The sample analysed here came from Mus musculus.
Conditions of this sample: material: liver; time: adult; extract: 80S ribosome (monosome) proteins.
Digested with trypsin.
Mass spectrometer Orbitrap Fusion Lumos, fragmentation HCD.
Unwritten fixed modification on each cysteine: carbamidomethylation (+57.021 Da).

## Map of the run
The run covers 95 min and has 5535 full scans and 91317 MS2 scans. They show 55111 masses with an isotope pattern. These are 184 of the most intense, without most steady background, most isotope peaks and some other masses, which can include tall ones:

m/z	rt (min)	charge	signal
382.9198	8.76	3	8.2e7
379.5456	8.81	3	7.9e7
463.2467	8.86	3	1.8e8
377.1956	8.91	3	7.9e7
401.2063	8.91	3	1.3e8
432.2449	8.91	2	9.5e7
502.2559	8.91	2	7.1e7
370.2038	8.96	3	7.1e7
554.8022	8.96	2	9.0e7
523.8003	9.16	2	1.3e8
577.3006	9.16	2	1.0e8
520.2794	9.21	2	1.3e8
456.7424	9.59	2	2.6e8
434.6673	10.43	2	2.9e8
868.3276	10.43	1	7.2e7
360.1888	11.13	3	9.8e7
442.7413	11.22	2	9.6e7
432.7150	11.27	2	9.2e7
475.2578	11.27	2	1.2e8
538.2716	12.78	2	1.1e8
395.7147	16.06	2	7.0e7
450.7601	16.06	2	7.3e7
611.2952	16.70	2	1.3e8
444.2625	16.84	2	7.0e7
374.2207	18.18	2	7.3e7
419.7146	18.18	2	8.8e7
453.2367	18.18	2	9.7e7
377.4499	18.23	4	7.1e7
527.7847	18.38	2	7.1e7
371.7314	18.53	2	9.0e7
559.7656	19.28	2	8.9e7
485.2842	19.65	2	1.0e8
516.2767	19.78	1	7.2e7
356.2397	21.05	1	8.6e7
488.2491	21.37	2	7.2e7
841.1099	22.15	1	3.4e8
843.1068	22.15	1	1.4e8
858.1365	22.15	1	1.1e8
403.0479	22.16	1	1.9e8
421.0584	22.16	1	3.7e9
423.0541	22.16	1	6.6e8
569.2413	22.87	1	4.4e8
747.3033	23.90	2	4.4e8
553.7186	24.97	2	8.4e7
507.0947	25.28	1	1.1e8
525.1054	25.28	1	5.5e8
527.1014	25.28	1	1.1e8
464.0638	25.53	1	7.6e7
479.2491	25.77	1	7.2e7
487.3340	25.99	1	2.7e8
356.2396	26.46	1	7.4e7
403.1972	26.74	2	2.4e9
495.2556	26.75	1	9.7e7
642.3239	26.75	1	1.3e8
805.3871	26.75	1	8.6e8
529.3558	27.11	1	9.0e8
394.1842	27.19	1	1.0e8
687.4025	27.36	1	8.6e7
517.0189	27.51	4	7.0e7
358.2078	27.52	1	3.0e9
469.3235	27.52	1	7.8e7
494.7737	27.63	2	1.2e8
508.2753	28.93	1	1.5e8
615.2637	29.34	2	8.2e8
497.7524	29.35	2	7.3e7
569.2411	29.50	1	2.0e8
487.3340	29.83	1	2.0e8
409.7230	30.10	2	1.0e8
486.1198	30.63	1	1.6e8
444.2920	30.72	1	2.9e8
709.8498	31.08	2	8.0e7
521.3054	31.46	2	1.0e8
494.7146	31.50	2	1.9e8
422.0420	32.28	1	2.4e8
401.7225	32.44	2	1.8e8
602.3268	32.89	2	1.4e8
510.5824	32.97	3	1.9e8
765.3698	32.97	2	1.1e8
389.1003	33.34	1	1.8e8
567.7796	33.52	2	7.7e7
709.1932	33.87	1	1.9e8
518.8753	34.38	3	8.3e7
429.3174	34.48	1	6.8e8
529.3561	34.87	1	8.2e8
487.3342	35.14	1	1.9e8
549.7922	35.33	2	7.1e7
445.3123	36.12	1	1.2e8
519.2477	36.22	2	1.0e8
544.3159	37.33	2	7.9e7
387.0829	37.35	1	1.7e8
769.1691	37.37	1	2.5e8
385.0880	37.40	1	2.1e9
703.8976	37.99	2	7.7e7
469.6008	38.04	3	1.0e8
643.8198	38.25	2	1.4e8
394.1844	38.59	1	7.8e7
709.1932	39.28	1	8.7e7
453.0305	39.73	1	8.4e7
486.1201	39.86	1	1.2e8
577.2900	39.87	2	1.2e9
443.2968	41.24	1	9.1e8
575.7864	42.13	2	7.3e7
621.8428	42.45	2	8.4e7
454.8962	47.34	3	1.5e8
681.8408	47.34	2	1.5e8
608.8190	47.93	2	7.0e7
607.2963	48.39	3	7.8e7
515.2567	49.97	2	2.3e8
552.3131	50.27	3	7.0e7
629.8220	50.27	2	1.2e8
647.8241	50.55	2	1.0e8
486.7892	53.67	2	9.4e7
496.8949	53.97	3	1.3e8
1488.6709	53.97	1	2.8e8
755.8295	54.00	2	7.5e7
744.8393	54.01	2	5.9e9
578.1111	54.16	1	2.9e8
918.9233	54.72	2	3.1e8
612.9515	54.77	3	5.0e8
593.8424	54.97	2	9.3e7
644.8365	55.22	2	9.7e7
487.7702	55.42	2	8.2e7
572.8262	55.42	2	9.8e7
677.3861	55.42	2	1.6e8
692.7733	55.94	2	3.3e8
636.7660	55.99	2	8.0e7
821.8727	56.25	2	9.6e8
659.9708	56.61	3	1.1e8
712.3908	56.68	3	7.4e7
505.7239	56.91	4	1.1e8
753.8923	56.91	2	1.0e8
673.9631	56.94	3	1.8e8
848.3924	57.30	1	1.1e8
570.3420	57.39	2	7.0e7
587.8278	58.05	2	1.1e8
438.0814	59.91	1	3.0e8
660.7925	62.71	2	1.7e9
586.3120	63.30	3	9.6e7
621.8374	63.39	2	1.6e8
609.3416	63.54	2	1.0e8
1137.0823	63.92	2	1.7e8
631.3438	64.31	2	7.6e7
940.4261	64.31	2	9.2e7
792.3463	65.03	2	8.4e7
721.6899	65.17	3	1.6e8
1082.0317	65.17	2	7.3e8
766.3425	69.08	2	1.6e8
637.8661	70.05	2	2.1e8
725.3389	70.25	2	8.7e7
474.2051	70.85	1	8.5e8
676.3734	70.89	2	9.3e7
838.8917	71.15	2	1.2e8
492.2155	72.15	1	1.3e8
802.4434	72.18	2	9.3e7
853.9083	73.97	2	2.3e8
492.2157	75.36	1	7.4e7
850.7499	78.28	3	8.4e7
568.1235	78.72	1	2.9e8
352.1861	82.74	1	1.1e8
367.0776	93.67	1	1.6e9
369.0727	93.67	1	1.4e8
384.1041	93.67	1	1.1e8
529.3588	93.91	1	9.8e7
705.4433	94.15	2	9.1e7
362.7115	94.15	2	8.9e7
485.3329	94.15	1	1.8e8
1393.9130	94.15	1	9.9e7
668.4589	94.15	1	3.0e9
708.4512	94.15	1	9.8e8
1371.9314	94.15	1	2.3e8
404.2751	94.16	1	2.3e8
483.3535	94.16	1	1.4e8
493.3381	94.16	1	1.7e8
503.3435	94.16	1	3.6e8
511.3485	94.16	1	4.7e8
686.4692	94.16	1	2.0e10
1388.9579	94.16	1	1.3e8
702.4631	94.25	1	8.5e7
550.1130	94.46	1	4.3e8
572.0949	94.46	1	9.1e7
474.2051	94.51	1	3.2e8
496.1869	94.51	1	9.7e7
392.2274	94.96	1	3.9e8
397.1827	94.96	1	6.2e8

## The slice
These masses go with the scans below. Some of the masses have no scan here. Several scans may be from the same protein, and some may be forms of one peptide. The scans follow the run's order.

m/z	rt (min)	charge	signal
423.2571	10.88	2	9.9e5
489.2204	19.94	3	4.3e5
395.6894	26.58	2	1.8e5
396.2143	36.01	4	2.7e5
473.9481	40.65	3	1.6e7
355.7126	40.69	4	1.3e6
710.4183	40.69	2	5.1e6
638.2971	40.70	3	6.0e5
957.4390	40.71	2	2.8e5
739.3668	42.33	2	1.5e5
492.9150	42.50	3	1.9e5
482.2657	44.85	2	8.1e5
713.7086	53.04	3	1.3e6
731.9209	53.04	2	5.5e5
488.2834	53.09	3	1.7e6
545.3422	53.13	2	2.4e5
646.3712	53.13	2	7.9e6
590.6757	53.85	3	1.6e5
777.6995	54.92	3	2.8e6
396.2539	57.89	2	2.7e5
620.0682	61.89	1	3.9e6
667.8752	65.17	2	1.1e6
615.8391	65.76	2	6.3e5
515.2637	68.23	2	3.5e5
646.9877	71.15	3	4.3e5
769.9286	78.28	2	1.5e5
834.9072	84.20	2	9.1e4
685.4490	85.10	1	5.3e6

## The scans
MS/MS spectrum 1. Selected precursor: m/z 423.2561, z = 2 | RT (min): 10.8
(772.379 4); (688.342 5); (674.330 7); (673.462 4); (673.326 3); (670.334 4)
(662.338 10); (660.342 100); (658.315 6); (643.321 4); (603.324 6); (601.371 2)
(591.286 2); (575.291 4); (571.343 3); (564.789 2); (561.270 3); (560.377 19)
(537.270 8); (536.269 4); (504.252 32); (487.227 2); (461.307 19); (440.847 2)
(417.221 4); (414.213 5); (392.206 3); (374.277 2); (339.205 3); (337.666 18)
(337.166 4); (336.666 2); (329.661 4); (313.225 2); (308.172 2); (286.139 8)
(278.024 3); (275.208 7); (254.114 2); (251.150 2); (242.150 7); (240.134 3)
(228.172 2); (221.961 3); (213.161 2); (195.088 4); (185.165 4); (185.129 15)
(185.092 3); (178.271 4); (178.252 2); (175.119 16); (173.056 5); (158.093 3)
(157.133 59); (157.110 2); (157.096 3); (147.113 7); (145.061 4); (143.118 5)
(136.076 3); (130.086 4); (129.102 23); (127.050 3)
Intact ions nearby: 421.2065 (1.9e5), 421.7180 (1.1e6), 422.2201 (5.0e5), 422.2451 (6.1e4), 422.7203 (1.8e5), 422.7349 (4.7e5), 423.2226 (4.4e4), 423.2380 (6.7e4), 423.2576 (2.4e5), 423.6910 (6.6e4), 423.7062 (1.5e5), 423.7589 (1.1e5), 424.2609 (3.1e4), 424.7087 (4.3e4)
Peak annotations: 147.11: y1 | 275.21: y2 | 374.28: y3 | 461.31: y4 | 560.38: y5 | 673.46: y6 | 173.06: b2 | 286.14: b3 | 129.10: y1-H2O | 130.09: y1-NH3 | 145.06: a2
Peptide matches:
1. GDLVSVKK	99%
Protein: Large ribosomal subunit protein bL9m (Mrpl9, Q99N94)
Likely co-fragmented peptide: AIGVSNQR [z=2] - 175.12: y1 | 185.13: b2 | 242.15: b3 | 417.22: y3 | 504.25: y4 | 603.32: y5 | 660.34: y6

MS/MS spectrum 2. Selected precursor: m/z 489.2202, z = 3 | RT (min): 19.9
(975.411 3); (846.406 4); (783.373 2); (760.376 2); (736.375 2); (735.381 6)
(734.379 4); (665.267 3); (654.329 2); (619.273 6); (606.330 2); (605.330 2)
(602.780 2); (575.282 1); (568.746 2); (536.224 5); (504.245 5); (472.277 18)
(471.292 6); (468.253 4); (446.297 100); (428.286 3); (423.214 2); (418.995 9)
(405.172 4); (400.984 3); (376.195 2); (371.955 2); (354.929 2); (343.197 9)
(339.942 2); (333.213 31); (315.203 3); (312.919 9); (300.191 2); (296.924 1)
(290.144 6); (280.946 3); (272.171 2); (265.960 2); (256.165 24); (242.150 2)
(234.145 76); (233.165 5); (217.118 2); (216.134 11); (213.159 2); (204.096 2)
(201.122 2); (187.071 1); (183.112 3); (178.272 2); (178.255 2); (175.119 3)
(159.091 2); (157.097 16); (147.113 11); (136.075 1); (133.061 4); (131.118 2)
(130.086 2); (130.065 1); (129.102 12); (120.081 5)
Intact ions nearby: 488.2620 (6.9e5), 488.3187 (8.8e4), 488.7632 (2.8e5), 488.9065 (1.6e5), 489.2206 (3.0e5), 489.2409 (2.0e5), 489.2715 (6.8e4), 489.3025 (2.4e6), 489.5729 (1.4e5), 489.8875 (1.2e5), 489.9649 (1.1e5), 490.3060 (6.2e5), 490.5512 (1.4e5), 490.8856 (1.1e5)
Peak annotations: 175.12: y1 | 376.20: y3 | 536.22: y4 | 665.27: y5 | 568.75: y8++ | 619.27: y9++ | 468.25: b4-H2O | 654.33: b5-H2O | 783.37: b6-H2O | 201.12: a2 | 159.09: immonium W
Peptide matches:
1. EVTRWEECSNR	90%
Protein: Starch-binding domain-containing protein 1 (Stbd1, Q8C7E7)

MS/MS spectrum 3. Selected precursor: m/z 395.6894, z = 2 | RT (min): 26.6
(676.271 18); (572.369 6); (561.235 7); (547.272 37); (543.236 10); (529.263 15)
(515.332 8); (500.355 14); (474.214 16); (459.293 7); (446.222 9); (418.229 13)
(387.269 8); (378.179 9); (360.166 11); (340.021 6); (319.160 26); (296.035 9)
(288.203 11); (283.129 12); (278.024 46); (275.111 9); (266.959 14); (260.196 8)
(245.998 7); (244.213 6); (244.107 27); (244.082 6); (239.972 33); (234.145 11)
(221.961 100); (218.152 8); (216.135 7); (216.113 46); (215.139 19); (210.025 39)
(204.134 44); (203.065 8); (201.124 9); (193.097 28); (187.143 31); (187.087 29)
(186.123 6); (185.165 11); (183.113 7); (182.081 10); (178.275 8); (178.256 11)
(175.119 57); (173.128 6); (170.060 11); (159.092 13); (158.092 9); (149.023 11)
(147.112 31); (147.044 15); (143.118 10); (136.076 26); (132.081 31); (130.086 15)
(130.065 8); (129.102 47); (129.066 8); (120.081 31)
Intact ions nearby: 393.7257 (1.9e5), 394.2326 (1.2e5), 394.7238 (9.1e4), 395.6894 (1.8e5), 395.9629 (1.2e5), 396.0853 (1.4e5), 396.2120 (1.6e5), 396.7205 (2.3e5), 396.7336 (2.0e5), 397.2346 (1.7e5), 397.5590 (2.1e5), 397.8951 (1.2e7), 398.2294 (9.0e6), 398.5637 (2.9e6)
Peak annotations: 147.11: y1 | 204.13: y2 | 319.16: y3 | 418.23: y4 | 547.27: y5 | 244.11: b2 | 129.10: y1-H2O | 130.09: y1-NH3 | 186.12: y2-H2O | 529.26: y5-H2O | 216.11: a2 | 159.09: immonium W
Peptide matches:
1. GWEVDGK	98%
Protein: Starch-binding domain-containing protein 1 (Stbd1, Q8C7E7)

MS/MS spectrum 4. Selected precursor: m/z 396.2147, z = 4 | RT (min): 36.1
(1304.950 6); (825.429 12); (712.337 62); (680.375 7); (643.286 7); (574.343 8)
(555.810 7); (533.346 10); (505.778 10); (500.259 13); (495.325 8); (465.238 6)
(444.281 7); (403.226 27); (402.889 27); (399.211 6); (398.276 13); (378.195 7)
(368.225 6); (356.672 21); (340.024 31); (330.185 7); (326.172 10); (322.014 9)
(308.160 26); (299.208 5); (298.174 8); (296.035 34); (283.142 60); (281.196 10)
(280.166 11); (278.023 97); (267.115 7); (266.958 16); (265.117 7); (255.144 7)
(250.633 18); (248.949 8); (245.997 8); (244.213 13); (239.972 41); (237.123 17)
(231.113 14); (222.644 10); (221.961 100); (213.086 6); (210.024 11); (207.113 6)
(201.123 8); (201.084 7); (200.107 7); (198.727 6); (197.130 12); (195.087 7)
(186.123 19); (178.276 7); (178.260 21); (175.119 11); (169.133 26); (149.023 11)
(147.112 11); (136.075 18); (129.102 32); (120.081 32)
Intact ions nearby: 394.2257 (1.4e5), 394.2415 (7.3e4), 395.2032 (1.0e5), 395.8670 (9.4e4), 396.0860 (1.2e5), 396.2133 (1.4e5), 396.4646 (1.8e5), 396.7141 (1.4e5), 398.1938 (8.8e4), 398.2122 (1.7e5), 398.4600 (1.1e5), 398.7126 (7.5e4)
Peak annotations: 175.12: y1 | 399.21: y3 | 200.11: y3++ | 500.26: y4 | 250.63: y4++ | 712.34: y6 | 356.67: y6++ | 825.43: y7 | 505.78: y9++ | 402.89: y11+++ | 120.08: immonium F | 403.23: y11+++ isotope
Peptide matches:
1. EFVPVGKIPDTHSR	99%
Protein: Starch-binding domain-containing protein 1 (Stbd1, Q8C7E7)

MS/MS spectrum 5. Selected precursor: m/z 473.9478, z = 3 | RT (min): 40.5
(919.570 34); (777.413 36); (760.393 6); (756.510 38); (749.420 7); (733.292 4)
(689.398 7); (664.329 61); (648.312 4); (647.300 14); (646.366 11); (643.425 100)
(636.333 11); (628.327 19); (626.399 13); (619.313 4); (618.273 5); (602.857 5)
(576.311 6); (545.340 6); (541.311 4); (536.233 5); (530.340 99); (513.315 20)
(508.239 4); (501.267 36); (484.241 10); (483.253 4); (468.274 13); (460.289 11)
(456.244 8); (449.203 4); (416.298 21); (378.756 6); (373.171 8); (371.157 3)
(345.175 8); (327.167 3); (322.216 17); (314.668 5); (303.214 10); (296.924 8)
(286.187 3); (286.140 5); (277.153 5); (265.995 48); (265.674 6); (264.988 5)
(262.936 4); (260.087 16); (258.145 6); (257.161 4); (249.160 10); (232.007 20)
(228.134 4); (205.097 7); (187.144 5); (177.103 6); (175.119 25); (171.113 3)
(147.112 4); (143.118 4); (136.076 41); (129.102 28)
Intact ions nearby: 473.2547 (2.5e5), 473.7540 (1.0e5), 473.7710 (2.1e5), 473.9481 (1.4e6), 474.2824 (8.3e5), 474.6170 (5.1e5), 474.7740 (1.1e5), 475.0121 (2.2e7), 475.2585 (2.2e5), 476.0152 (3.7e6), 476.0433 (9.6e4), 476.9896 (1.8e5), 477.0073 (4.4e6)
Peak annotations: 175.12: y1 | 303.21: y2 | 416.30: y3 | 530.34: y4 | 265.67: y4++ | 643.43: y5 | 322.22: y5++ | 756.51: y6 | 378.76: y6++ | 919.57: y7 | 460.29: y7++ | 545.34: y9++ | 602.86: y10++ | 646.37: y11++ | 501.27: b5 | 664.33: b6 | 777.41: b7 | 286.19: y2-NH3 | 513.32: y4-NH3 | 257.16: y4-NH3++ | 626.40: y5-NH3 | 371.16: b4-NH3 | 483.25: b5-H2O | 484.24: b5-NH3 | 647.30: b6-NH3 | 760.39: b7-NH3 | 636.33: a6 | 749.42: a7 | 468.27: precursor-NH3+++ | 143.12: internal-GI-CO | 171.11: internal-GI | 228.13: internal-IN | 249.16: internal-IY-CO | 260.09: internal-SDG | 277.15: internal-IY | 286.14: internal-DGI | 373.17: internal-SDGI | 449.20: internal-DGIY | 136.08: immonium Y
Peptide matches:
1. KSDGIYIINLKR	99%
Protein: Small ribosomal subunit protein uS2 (Rpsa, P14206)

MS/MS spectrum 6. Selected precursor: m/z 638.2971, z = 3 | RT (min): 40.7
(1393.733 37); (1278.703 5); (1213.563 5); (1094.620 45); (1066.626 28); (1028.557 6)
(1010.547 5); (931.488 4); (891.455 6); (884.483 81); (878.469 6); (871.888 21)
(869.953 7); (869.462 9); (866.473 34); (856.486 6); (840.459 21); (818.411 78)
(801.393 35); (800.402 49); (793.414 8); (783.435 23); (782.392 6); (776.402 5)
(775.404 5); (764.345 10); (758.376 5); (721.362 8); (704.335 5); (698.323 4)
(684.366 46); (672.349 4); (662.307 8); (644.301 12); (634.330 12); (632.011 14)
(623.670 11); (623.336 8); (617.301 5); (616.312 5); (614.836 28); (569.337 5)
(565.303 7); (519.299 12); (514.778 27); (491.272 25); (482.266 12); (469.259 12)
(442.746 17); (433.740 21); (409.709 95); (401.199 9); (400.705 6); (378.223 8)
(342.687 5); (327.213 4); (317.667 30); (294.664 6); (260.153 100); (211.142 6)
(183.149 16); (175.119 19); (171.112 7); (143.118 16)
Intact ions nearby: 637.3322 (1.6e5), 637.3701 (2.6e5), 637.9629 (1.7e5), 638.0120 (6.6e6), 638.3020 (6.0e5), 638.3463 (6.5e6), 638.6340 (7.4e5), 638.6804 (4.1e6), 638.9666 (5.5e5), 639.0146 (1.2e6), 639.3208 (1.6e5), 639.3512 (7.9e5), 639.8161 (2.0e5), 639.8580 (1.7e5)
Peak annotations: 175.12: y1 | 775.40: y6 | 1213.56: y10 | 764.35: y13++ | 871.89: y15++ | 171.11: b2 | 758.38: y6-NH3 | 698.32: y12-NH3++ | 143.12: a2
Peptide matches:
1. AVSQDQAGHEDWEVVSR	90%
Protein: Starch-binding domain-containing protein 1 (Stbd1, Q8C7E7)
Likely co-fragmented peptide: IGRIEDVTPIPSDSTRR [z=3] - 327.21: b3 | 519.30: y4 | 569.34: b5 | 634.33: y5 | 684.37: b6 | 721.36: y6 | 783.44: b7 | 818.41: y7 | 884.48: b8 | 1094.62: b10 | 1278.70: b12 | 1393.73: b13

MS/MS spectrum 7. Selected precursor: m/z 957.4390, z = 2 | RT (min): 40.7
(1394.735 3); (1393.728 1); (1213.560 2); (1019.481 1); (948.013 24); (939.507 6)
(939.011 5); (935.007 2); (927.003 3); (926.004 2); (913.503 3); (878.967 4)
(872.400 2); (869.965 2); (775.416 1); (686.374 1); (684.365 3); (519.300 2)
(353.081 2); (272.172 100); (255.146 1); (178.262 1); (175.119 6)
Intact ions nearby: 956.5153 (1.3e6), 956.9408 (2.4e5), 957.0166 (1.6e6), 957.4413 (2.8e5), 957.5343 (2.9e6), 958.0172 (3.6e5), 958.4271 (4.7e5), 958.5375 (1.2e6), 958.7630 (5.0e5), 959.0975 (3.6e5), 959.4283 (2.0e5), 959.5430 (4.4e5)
Peak annotations: 175.12: y1 | 775.42: y6 | 1019.48: y8 | 1213.56: y10
Peptide matches:
1. AVSQDQAGHEDWEVVSR isolated at M+1	75%
Protein: Starch-binding domain-containing protein 1 (Stbd1, Q8C7E7), if the peptide is right

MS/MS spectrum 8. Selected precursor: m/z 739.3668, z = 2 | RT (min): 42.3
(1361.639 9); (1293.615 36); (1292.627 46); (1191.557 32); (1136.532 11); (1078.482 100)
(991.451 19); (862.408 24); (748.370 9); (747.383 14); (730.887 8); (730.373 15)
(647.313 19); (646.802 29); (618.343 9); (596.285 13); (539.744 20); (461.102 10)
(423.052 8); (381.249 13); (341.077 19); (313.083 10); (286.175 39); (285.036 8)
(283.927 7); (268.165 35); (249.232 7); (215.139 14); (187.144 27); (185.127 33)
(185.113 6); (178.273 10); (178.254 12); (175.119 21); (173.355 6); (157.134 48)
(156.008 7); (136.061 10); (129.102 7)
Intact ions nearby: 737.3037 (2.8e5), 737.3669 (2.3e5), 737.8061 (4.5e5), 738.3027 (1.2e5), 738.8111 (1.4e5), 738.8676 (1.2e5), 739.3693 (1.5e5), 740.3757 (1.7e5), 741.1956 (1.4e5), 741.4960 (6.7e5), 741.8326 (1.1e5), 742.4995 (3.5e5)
Peak annotations: 175.12: y1 | 618.34: y4 | 747.38: y5 | 862.41: y6 | 991.45: y7 | 1078.48: y8 | 539.74: y8++ | 1191.56: y9 | 596.29: y9++ | 1292.63: y10 | 646.80: y10++ | 185.13: b2 | 286.18: b3 | 730.37: b7 | 268.17: b3-H2O | 381.25: b4-H2O | 157.13: a2 | 187.14: internal-IT-CO | 215.14: internal-IT
Peptide matches:
1. AITISEDEEWKR isolated at M+1	99%
Protein: Cytochrome P450 3A25 (Cyp3a25, O09158)

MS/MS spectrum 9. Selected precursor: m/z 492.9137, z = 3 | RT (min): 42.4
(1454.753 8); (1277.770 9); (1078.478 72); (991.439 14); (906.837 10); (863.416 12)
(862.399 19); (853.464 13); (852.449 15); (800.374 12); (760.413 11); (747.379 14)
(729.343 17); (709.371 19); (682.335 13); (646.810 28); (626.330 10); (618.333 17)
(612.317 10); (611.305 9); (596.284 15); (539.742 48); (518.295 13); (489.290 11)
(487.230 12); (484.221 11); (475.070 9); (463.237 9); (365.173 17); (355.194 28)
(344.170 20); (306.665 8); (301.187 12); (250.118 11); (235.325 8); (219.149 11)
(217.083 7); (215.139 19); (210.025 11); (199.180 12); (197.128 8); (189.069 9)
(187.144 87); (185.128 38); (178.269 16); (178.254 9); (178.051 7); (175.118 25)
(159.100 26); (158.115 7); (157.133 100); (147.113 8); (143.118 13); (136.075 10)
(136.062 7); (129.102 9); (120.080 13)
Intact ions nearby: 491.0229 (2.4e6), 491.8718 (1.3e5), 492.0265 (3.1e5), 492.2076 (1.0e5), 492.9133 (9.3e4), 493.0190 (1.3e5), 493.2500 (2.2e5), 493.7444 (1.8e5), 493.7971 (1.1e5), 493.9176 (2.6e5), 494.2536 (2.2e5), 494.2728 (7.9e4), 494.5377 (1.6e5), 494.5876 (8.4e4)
Peak annotations: 175.12: y1 | 489.29: y3 | 618.33: y4 | 747.38: y5 | 862.40: y6 | 991.44: y7 | 1078.48: y8 | 539.74: y8++ | 596.28: y9++ | 646.81: y10++ | 185.13: b2 | 157.13: a2 | 187.14: internal-IT-CO | 197.13: internal-IT-H2O | 215.14: internal-IT | 217.08: internal-SE
Peptide matches:
1. AITISEDEEWKR	99%
Protein: Cytochrome P450 3A25 (Cyp3a25, O09158)

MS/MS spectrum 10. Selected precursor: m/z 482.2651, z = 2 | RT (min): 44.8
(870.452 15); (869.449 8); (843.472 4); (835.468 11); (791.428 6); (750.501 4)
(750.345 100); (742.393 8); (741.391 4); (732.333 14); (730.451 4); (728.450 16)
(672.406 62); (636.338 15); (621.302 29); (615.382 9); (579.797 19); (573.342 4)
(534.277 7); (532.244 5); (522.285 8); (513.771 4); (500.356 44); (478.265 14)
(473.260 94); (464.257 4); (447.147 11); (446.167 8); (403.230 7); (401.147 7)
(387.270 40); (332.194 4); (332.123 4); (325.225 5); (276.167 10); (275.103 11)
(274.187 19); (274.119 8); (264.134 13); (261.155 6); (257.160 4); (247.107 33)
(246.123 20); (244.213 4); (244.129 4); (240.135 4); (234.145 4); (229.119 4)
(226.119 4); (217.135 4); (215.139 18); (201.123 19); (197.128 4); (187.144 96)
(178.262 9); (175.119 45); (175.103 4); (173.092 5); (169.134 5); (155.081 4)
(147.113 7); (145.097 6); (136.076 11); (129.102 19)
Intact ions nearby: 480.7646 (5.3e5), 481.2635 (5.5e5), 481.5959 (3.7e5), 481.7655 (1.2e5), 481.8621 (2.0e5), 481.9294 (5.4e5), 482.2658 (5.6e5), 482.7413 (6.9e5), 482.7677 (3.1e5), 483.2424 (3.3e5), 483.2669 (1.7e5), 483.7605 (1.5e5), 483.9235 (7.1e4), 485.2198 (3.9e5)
Peak annotations: 175.12: y1 | 274.19: y2 | 387.27: y3 | 500.36: y4 | 615.38: y5 | 672.41: y6 | 835.47: y7 | 257.16: y2-NH3 | 274.12: b2-H2O | 275.10: b2-NH3 | 332.12: b3-NH3 | 446.17: b4-H2O | 447.15: b4-NH3 | 264.13: a2 | 473.26: precursor-H2O++ | 136.08: immonium Y
Peptide matches:
1. QYGDILVR	99%
Protein: Cytochrome P450 3A25 (Cyp3a25, O09158)

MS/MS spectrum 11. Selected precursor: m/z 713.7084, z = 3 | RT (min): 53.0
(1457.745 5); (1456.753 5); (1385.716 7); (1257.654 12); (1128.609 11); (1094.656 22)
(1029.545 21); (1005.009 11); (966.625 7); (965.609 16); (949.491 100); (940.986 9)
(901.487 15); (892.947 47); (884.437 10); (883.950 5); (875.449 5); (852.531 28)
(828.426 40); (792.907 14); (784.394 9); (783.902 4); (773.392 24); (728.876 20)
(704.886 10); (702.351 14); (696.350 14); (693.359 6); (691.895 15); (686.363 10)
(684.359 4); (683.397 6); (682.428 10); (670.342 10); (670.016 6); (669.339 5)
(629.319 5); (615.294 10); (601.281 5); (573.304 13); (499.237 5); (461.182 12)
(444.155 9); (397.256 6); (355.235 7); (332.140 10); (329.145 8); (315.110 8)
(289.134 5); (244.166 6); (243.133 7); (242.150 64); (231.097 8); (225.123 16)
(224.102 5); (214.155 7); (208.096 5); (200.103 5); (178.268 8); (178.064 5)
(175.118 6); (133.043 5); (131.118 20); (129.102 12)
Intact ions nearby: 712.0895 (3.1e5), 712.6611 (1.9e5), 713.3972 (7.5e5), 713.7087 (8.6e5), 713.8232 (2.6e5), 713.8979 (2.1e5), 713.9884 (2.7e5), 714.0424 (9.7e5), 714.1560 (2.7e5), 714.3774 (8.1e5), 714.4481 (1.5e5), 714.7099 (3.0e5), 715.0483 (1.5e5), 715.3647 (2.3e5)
Peak annotations: 175.12: y1 | 573.30: y5 | 702.35: y6 | 773.39: y7 | 901.49: y8 | 1029.55: y9 | 1128.61: y10 | 1257.65: y11 | 1385.72: y12 | 693.36: y12++ | 1456.75: y13 | 728.88: y13++ | 792.91: y14++ | 828.43: y15++ | 892.95: y16++ | 949.49: y17++ | 242.15: b2 | 355.24: b3 | 783.90: b14++ | 684.36: y12-H2O++ | 784.39: y14-NH3++ | 883.95: y16-H2O++ | 884.44: y16-NH3++ | 940.99: y17-NH3++ | 1005.01: y18-NH3++ | 225.12: b2-NH3 | 214.16: a2 | 200.10: internal-AQ | 243.13: internal-LE | 329.15: internal-EAQ | 1457.75: y13 isotope
Peptide matches:
1. LQLEAQAQEVQKAEAQAQR	99%
Protein: Small ribosomal subunit protein mS26 (Mrps26, Q80ZS3)

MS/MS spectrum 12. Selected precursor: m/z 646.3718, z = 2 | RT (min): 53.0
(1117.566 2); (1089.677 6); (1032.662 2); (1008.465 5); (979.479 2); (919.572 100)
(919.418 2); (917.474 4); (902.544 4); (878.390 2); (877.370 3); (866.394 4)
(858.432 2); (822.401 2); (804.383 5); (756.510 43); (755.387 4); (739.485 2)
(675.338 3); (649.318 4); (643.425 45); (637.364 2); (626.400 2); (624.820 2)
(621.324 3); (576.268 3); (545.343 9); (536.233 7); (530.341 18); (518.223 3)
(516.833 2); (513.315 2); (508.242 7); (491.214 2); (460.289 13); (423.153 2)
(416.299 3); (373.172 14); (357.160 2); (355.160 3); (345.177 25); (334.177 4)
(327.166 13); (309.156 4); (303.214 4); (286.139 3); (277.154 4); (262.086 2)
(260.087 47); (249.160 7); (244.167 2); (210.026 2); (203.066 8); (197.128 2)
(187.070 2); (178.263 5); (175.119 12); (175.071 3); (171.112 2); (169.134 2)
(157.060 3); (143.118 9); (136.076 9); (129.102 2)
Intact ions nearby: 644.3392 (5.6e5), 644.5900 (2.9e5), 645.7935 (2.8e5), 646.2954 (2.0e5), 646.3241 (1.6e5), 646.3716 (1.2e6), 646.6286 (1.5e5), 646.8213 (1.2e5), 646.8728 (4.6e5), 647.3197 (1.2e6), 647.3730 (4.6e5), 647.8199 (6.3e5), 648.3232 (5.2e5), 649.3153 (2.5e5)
Compared with scan 5, this peptide measures about 128.09 Da lighter. Shared peaks include that scan's y2, y3, y4, y5, y6, y7, y7++ and y9++. Shifted by that mass: that scan's b5 to 373.17 (b4 here), b6 to 536.23 (b5 here), b7 to 649.32 (b6 here).
Peak annotations: 175.12: y1 | 303.21: y2 | 416.30: y3 | 530.34: y4 | 643.43: y5 | 756.51: y6 | 919.57: y7 | 460.29: y7++ | 1032.66: y8 | 516.83: y8++ | 1089.68: y9 | 545.34: y9++ | 203.07: b2 | 260.09: b3 | 373.17: b4 | 536.23: b5 | 649.32: b6 | 513.32: y4-NH3 | 626.40: y5-NH3 | 739.49: y6-NH3 | 902.54: y7-NH3 | 355.16: b4-H2O | 518.22: b5-H2O | 858.43: b8-H2O | 175.07: a2 | 345.18: a4 | 508.24: a5 | 621.32: a6 | 637.36: precursor-H2O++ | 143.12: internal-GI-CO | 171.11: internal-GI | 249.16: internal-IY-CO | 277.15: internal-IY | 286.14: internal-DGI | 334.18: internal-GIY | 136.08: immonium Y
Peptide matches:
1. SDGIYIINLKR	99%
Protein: Small ribosomal subunit protein uS2 (Rpsa, P14206)

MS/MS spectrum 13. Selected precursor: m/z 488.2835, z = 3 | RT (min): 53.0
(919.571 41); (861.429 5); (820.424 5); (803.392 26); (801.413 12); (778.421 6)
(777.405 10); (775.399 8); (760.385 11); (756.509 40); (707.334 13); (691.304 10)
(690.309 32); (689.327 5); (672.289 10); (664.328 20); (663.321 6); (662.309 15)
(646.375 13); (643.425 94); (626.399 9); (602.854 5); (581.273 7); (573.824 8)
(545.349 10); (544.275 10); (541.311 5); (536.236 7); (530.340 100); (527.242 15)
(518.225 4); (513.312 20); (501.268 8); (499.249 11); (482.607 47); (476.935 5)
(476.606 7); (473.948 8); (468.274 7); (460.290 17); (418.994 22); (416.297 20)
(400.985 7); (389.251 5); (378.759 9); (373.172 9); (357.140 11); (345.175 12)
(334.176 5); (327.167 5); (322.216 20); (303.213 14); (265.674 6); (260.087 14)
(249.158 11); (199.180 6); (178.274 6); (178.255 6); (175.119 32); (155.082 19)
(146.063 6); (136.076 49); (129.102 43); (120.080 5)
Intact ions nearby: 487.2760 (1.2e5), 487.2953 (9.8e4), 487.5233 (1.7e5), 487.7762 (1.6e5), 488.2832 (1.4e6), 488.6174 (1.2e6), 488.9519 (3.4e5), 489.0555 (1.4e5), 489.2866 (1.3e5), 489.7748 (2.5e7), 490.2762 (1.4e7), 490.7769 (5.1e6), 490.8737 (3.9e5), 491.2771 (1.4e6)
Against scan 5, this peptide measures about 43.01 Da heavier. The peaks in common include scan 5's y5++, y6, y6++, y7, y7++, y9++, y10++ and y11++. Moved by the same mass: that scan's b5 to 544.28, b6 to 707.33, b7 to 820.42.
Peak annotations: 175.12: y1 | 303.21: y2 | 416.30: y3 | 530.34: y4 | 265.67: y4++ | 643.43: y5 | 322.22: y5++ | 756.51: y6 | 378.76: y6++ | 919.57: y7 | 460.29: y7++ | 545.35: y9++ | 602.85: y10++ | 646.38: y11++ | 544.28: b5 | 707.33: b6 | 820.42: b7 | 513.31: y4-NH3 | 626.40: y5-NH3 | 357.14: b3-NH3 | 527.24: b5-NH3 | 689.33: b6-H2O | 690.31: b6-NH3 | 803.39: b7-NH3 | 482.61: precursor-NH3+++ | 260.09: internal-SDG | 334.18: internal-GIY | 373.17: internal-SDGI | 136.08: immonium Y
Peptide matches:
1. [Carbamyl]-KSDGIYIINLKR	90%
Protein: Small ribosomal subunit protein uS2 (Rpsa, P14206)

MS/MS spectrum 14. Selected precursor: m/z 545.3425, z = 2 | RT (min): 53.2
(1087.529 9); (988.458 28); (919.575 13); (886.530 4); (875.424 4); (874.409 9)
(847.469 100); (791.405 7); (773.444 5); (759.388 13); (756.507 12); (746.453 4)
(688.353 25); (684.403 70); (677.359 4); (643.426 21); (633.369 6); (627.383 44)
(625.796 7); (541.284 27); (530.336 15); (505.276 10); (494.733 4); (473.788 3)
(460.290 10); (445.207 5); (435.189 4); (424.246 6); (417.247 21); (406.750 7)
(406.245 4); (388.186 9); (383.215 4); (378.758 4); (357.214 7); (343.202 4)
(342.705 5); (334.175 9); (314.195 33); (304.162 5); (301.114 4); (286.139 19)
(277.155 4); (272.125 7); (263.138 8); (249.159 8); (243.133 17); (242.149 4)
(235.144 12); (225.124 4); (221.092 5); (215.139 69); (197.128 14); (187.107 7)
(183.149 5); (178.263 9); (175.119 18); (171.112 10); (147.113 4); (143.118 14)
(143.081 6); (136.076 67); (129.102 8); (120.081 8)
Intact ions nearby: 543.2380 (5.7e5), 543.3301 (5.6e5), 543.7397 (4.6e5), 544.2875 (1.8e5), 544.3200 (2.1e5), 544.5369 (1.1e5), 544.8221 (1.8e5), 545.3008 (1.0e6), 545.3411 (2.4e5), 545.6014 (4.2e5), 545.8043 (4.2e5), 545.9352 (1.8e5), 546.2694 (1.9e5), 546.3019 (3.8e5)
Against scan 12, the neutral mass is about 202.06 Da lighter. The two peak together, so the shorter may have broken off the longer in the ion source. Recurring here: scan 12's y1, y4, y5, y6, y7 and y7++. Shifted by that mass: scan 12's b4 to 171.11 (b2 here), b5 to 334.18 (b3 here).
Peak annotations: 175.12: y1 | 530.34: y4 | 643.43: y5 | 756.51: y6 | 378.76: y6++ | 919.58: y7 | 460.29: y7++ | 171.11: b2 | 334.18: b3 | 143.12: a2 | 136.08: immonium Y
Peptide matches:
1. GIYIINLKR	98%
Protein: Small ribosomal subunit protein uS2 (Rpsa, P14206)

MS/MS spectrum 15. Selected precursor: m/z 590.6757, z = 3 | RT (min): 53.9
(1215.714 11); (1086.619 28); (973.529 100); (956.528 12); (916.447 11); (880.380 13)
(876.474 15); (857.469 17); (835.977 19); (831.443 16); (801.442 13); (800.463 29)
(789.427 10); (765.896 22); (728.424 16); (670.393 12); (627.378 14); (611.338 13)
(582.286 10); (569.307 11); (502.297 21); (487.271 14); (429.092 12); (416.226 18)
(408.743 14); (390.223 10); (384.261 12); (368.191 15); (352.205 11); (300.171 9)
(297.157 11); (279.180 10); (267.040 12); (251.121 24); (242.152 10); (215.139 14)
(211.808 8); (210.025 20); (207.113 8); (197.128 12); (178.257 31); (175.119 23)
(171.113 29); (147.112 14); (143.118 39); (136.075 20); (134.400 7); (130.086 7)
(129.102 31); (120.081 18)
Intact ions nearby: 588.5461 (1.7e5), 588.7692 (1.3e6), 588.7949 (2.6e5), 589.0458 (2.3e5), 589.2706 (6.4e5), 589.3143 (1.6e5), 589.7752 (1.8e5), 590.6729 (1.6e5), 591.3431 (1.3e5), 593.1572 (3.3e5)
Peak annotations: 175.12: y1 | 502.30: y4 | 876.47: y8 | 973.53: y9 | 487.27: y9++ | 1086.62: y10 | 728.42: y14++ | 800.46: y16++ | 835.98: y17++ | 171.11: b2 | 670.39: y13-NH3++ | 297.16: b4-H2O | 569.31: b13-H2O++ | 143.12: a2 | 242.15: internal-VAA | 384.26: internal-AAKL
Peptide matches:
1. VAGSVAAKLPSSSLLVDR	90%
Protein: Starch-binding domain-containing protein 1 (Stbd1, Q8C7E7)

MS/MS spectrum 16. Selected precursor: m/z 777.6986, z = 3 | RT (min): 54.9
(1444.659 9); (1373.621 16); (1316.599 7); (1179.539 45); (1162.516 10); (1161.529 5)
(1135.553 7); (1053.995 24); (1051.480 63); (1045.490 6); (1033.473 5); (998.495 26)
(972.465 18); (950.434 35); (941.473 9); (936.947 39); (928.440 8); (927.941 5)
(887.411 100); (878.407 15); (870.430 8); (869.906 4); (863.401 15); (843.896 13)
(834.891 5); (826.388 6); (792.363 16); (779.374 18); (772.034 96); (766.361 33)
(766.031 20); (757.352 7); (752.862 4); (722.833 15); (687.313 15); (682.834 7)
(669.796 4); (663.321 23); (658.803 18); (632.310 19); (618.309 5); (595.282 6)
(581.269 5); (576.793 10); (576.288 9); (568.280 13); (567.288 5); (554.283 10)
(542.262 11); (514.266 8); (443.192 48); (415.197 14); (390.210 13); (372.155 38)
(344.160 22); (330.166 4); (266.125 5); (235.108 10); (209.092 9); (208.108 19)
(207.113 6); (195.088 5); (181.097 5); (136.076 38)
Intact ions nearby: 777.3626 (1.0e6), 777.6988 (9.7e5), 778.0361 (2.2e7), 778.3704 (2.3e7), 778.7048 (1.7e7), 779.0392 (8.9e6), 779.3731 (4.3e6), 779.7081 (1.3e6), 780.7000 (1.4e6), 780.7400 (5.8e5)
Peak annotations: 1033.47: y9 | 1051.48: y17++ | 1444.66: b11 | 722.83: b11++ | 757.35: b12-H2O++
Peptide matches:
1. EVHECFLWVPFSHFSSHGK isolated at M+1	35%
Protein: TBC1 domain family member 8B (Tbc1d8b, A3KGB4), if the peptide is right

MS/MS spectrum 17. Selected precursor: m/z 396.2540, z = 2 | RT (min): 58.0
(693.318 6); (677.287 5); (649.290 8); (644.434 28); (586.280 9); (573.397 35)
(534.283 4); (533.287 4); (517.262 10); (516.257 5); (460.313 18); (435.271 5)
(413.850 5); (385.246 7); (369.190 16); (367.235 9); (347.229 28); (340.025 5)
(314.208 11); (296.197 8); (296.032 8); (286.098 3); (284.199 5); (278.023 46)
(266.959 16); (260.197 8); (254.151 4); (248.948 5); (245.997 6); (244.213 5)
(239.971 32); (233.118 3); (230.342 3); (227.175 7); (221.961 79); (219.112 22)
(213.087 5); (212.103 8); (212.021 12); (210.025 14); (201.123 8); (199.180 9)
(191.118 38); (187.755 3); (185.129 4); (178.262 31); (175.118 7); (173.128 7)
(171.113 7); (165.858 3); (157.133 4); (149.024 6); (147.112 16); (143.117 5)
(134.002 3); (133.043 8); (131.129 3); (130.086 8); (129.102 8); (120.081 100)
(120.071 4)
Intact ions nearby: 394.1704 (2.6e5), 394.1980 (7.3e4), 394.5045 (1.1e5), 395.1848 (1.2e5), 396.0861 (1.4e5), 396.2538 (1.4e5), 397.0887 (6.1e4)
Peak annotations: 147.11: y1 | 260.20: y2 | 347.23: y3 | 460.31: y4 | 573.40: y5 | 644.43: y6 | 219.11: b2 | 129.10: y1-H2O | 130.09: y1-NH3 | 314.21: y6-NH3++ | 191.12: a2 | 385.25: internal-ALIS | 120.08: immonium F
Peptide matches:
1. FALISIK	99%
Protein: Cytochrome P450 3A25 (Cyp3a25, O09158)

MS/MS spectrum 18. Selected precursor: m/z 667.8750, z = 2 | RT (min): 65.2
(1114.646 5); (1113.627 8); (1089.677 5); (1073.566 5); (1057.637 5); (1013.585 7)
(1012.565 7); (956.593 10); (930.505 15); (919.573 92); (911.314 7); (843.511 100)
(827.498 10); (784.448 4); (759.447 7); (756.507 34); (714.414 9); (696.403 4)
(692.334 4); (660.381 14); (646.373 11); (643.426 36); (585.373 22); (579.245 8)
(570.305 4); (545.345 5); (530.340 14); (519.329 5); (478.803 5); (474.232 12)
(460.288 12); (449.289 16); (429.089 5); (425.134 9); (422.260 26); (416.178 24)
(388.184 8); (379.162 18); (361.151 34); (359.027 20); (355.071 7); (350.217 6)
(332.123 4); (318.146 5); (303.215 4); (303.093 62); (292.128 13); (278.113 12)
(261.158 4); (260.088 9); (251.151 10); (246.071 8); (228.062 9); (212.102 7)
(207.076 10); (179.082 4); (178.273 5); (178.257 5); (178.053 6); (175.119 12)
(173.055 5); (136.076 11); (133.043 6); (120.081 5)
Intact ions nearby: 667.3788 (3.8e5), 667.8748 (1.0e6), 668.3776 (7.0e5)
Against scan 12, the neutral mass is about 43.01 Da heavier. Recurring here: that scan's y2, y4, y5, y6, y7, y7++, y9 and y9++. Moved by the same mass: scan 12's b2 to 246.07, b3 to 303.09, b4 to 416.18, b5 to 579.25, b6 to 692.33.
Peak annotations: 175.12: y1 | 303.22: y2 | 530.34: y4 | 643.43: y5 | 756.51: y6 | 919.57: y7 | 460.29: y7++ | 1089.68: y9 | 545.35: y9++ | 246.07: b2 | 303.09: b3 | 416.18: b4 | 579.25: b5 | 692.33: b6 | 228.06: b2-H2O | 388.18: a4 | 136.08: immonium Y
Peptide matches:
1. [Carbamyl]-SDGIYIINLKR	90%
Protein: Small ribosomal subunit protein uS2 (Rpsa, P14206)

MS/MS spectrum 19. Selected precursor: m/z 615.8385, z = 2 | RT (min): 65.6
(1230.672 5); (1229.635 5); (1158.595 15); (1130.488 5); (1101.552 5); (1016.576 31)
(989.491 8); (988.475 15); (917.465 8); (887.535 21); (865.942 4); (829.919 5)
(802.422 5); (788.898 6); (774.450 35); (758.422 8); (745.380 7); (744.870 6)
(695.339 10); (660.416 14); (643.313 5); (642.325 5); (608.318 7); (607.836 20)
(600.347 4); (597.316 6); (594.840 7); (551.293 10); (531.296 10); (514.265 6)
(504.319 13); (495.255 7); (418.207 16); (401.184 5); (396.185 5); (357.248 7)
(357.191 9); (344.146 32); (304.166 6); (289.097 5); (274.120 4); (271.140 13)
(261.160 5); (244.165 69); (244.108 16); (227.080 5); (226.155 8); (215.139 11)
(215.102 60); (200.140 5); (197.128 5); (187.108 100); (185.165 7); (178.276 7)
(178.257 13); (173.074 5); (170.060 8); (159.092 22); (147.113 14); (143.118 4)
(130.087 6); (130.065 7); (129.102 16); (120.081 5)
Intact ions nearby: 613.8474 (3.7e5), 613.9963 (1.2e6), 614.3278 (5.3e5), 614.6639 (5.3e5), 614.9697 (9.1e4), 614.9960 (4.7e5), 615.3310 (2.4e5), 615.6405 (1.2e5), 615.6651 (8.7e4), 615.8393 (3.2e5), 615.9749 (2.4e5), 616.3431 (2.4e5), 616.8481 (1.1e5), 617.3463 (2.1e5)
Peak annotations: 147.11: y1 | 244.17: y2 | 357.25: y3 | 504.32: y4 | 774.45: y7 | 887.54: y8 | 1016.58: y9 | 215.10: b2 | 344.15: b3 | 129.10: y1-H2O | 130.09: y1-NH3 | 226.16: y2-H2O | 187.11: a2 | 1230.67: precursor | 261.16: internal-FI | 271.14: internal-NGV | 304.17: internal-GVF | 418.21: internal-NGVF | 120.08: immonium F
Peptide matches:
1. DVEINGVFIPK	99%
Protein: Cytochrome P450 3A25 (Cyp3a25, O09158)
Likely co-fragmented peptide: WGLVCAGLADMARPAEK [z=3] - 244.11: b2 | 357.19: b3 | 600.35: y5 | 802.42: y7 | 1158.60: y11 | 1229.64: y12

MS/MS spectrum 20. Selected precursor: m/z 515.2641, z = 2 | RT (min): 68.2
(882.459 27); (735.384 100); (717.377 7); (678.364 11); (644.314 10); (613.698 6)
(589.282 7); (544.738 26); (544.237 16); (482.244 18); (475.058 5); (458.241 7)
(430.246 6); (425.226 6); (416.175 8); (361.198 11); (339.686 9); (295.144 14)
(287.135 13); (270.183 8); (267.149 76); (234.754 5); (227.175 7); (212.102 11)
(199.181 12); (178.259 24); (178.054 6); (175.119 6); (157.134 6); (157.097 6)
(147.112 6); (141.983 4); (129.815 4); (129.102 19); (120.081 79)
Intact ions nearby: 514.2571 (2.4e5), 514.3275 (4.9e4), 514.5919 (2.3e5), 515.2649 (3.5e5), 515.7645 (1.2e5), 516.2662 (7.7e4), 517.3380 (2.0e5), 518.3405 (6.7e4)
Peak annotations: 147.11: y1 | 425.23: y3 | 482.24: y4 | 678.36: y6 | 339.69: y6++ | 735.38: y7 | 882.46: y8 | 295.14: b2 | 129.10: y1-H2O | 267.15: a2 | 157.10: internal-VG | 120.08: immonium F
Peptide matches:
1. FFGPVGFMK	99%
Protein: Cytochrome P450 3A25 (Cyp3a25, O09158)

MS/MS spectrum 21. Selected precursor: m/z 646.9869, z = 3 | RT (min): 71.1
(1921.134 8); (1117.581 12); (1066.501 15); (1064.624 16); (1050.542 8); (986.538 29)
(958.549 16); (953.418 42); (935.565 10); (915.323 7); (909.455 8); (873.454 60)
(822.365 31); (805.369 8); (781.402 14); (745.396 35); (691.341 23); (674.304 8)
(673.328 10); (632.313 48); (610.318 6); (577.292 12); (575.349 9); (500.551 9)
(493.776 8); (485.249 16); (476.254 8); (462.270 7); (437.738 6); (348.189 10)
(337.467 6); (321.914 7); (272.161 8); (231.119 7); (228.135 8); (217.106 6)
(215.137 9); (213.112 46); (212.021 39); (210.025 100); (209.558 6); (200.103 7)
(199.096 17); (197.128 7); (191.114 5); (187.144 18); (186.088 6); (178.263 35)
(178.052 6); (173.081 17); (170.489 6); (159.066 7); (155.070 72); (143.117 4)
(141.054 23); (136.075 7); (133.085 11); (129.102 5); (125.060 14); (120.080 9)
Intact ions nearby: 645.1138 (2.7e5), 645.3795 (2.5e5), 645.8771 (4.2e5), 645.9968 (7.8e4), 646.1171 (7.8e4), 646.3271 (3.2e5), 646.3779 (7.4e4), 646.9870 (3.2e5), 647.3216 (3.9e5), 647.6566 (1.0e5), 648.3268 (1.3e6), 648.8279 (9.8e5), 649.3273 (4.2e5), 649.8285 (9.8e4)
Peak annotations: 348.19: y3 | 476.25: y4 | 577.29: y5 | 691.34: y6 | 822.37: y7 | 953.42: y8 | 1066.50: y9 | 485.25: b4 | 632.31: b5 | 745.40: b6 | 873.45: b7 | 986.54: b8 | 493.78: b8++ | 1117.58: b9 | 129.10: y1-H2O | 673.33: y6-H2O | 674.30: y6-NH3 | 958.55: a8 | 120.08: immonium F
Peptide matches:
1. NRVDFLQLMMNTQNSK	99%
Protein: Cytochrome P450 3A25 (Cyp3a25, O09158)

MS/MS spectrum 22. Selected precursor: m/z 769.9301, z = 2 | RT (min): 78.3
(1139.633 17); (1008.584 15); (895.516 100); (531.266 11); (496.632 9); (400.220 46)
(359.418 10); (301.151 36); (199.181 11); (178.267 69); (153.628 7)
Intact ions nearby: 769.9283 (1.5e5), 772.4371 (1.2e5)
Peak annotations: 895.52: y7 | 1008.58: y8 | 1139.63: y9 | 301.15: b3 | 400.22: b4 | 531.27: b5
Peptide matches:
1. [Carbamyl]-GTVVMIPIYPLHR	40%
Protein: Cytochrome P450 3A25 (Cyp3a25, O09158), if the peptide is right

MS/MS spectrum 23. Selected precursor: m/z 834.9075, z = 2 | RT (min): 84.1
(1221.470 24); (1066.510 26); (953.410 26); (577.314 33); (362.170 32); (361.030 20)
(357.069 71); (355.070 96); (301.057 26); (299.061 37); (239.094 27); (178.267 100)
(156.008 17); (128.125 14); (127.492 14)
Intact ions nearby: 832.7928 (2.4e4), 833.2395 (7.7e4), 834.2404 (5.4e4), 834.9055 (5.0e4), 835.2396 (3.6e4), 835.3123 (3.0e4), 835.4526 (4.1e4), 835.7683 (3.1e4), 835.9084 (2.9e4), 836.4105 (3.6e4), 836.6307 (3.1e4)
Compared with scan 21, this peptide measures about 270.14 Da lighter. The peaks in common include that scan's y8 and y9. Moved by the same mass: that scan's b5 to 362.17 (b3 here).
Peak annotations: 953.41: y8 | 1066.51: y9 | 362.17: b3
Peptide matches:
1. VDFLQLMMNTQNSK	60%
Protein: Cytochrome P450 3A25 (Cyp3a25, O09158), if the peptide is right

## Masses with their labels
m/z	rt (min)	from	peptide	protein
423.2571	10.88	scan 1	GDLVSVKK	Mrpl9
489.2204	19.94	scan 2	EVTRWEECSNR	Stbd1
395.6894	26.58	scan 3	GWEVDGK	Stbd1
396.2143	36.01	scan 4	EFVPVGKIPDTHSR	Stbd1
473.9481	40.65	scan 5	KSDGIYIINLKR	Rpsa
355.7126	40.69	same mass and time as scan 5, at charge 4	KSDGIYIINLKR	Rpsa
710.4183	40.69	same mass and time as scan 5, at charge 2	KSDGIYIINLKR	Rpsa
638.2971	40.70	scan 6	AVSQDQAGHEDWEVVSR	Stbd1
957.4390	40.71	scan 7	AVSQDQAGHEDWEVVSR isolated at M+1 (uncertain)	Stbd1, if the peptide is right
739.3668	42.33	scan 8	AITISEDEEWKR isolated at M+1	Cyp3a25
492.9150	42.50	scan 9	AITISEDEEWKR	Cyp3a25
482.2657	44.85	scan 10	QYGDILVR	Cyp3a25
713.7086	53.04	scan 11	LQLEAQAQEVQKAEAQAQR	Mrps26
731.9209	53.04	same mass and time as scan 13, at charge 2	[Carbamyl]-KSDGIYIINLKR	Rpsa
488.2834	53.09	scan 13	[Carbamyl]-KSDGIYIINLKR	Rpsa
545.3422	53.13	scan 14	GIYIINLKR	Rpsa
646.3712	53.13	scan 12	SDGIYIINLKR	Rpsa
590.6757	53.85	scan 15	VAGSVAAKLPSSSLLVDR	Stbd1
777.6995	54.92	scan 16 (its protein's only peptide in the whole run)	EVHECFLWVPFSHFSSHGK isolated at M+1 (only a guess)	Tbc1d8b, if the peptide is right (rests on one peptide)
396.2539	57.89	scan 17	FALISIK	Cyp3a25
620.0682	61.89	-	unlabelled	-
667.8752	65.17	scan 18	[Carbamyl]-SDGIYIINLKR	Rpsa
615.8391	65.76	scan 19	DVEINGVFIPK	Cyp3a25
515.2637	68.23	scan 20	FFGPVGFMK	Cyp3a25
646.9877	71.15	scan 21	NRVDFLQLMMNTQNSK	Cyp3a25
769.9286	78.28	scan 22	[Carbamyl]-GTVVMIPIYPLHR (only a guess)	Cyp3a25, if the peptide is right
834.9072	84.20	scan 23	VDFLQLMMNTQNSK (uncertain)	Cyp3a25, if the peptide is right
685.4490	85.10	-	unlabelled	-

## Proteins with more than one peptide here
- Scans 2, 3, 4, 6 and 15: 5 peptides of Starch-binding domain-containing protein 1 (Stbd1, Q8C7E7). These scans cover residues 114-127, 157-174, 177-193, 229-235 and 310-320 of its 338 residues. Scan 7 may belong here too.
- Scans 5, 12, 13, 14 and 18: 3 peptides of Small ribosomal subunit protein uS2 (Rpsa, P14206). These scans cover residues 42-53 of its 295 residues.
- Scans 8, 9, 10, 17, 19, 20 and 21: 6 peptides of Cytochrome P450 3A25 (Cyp3a25, O09158). These scans cover residues 107-115, 117-128, 151-158, 267-282, 380-390 and 447-453 of its 503 residues. Scans 22 and 23 may belong here too.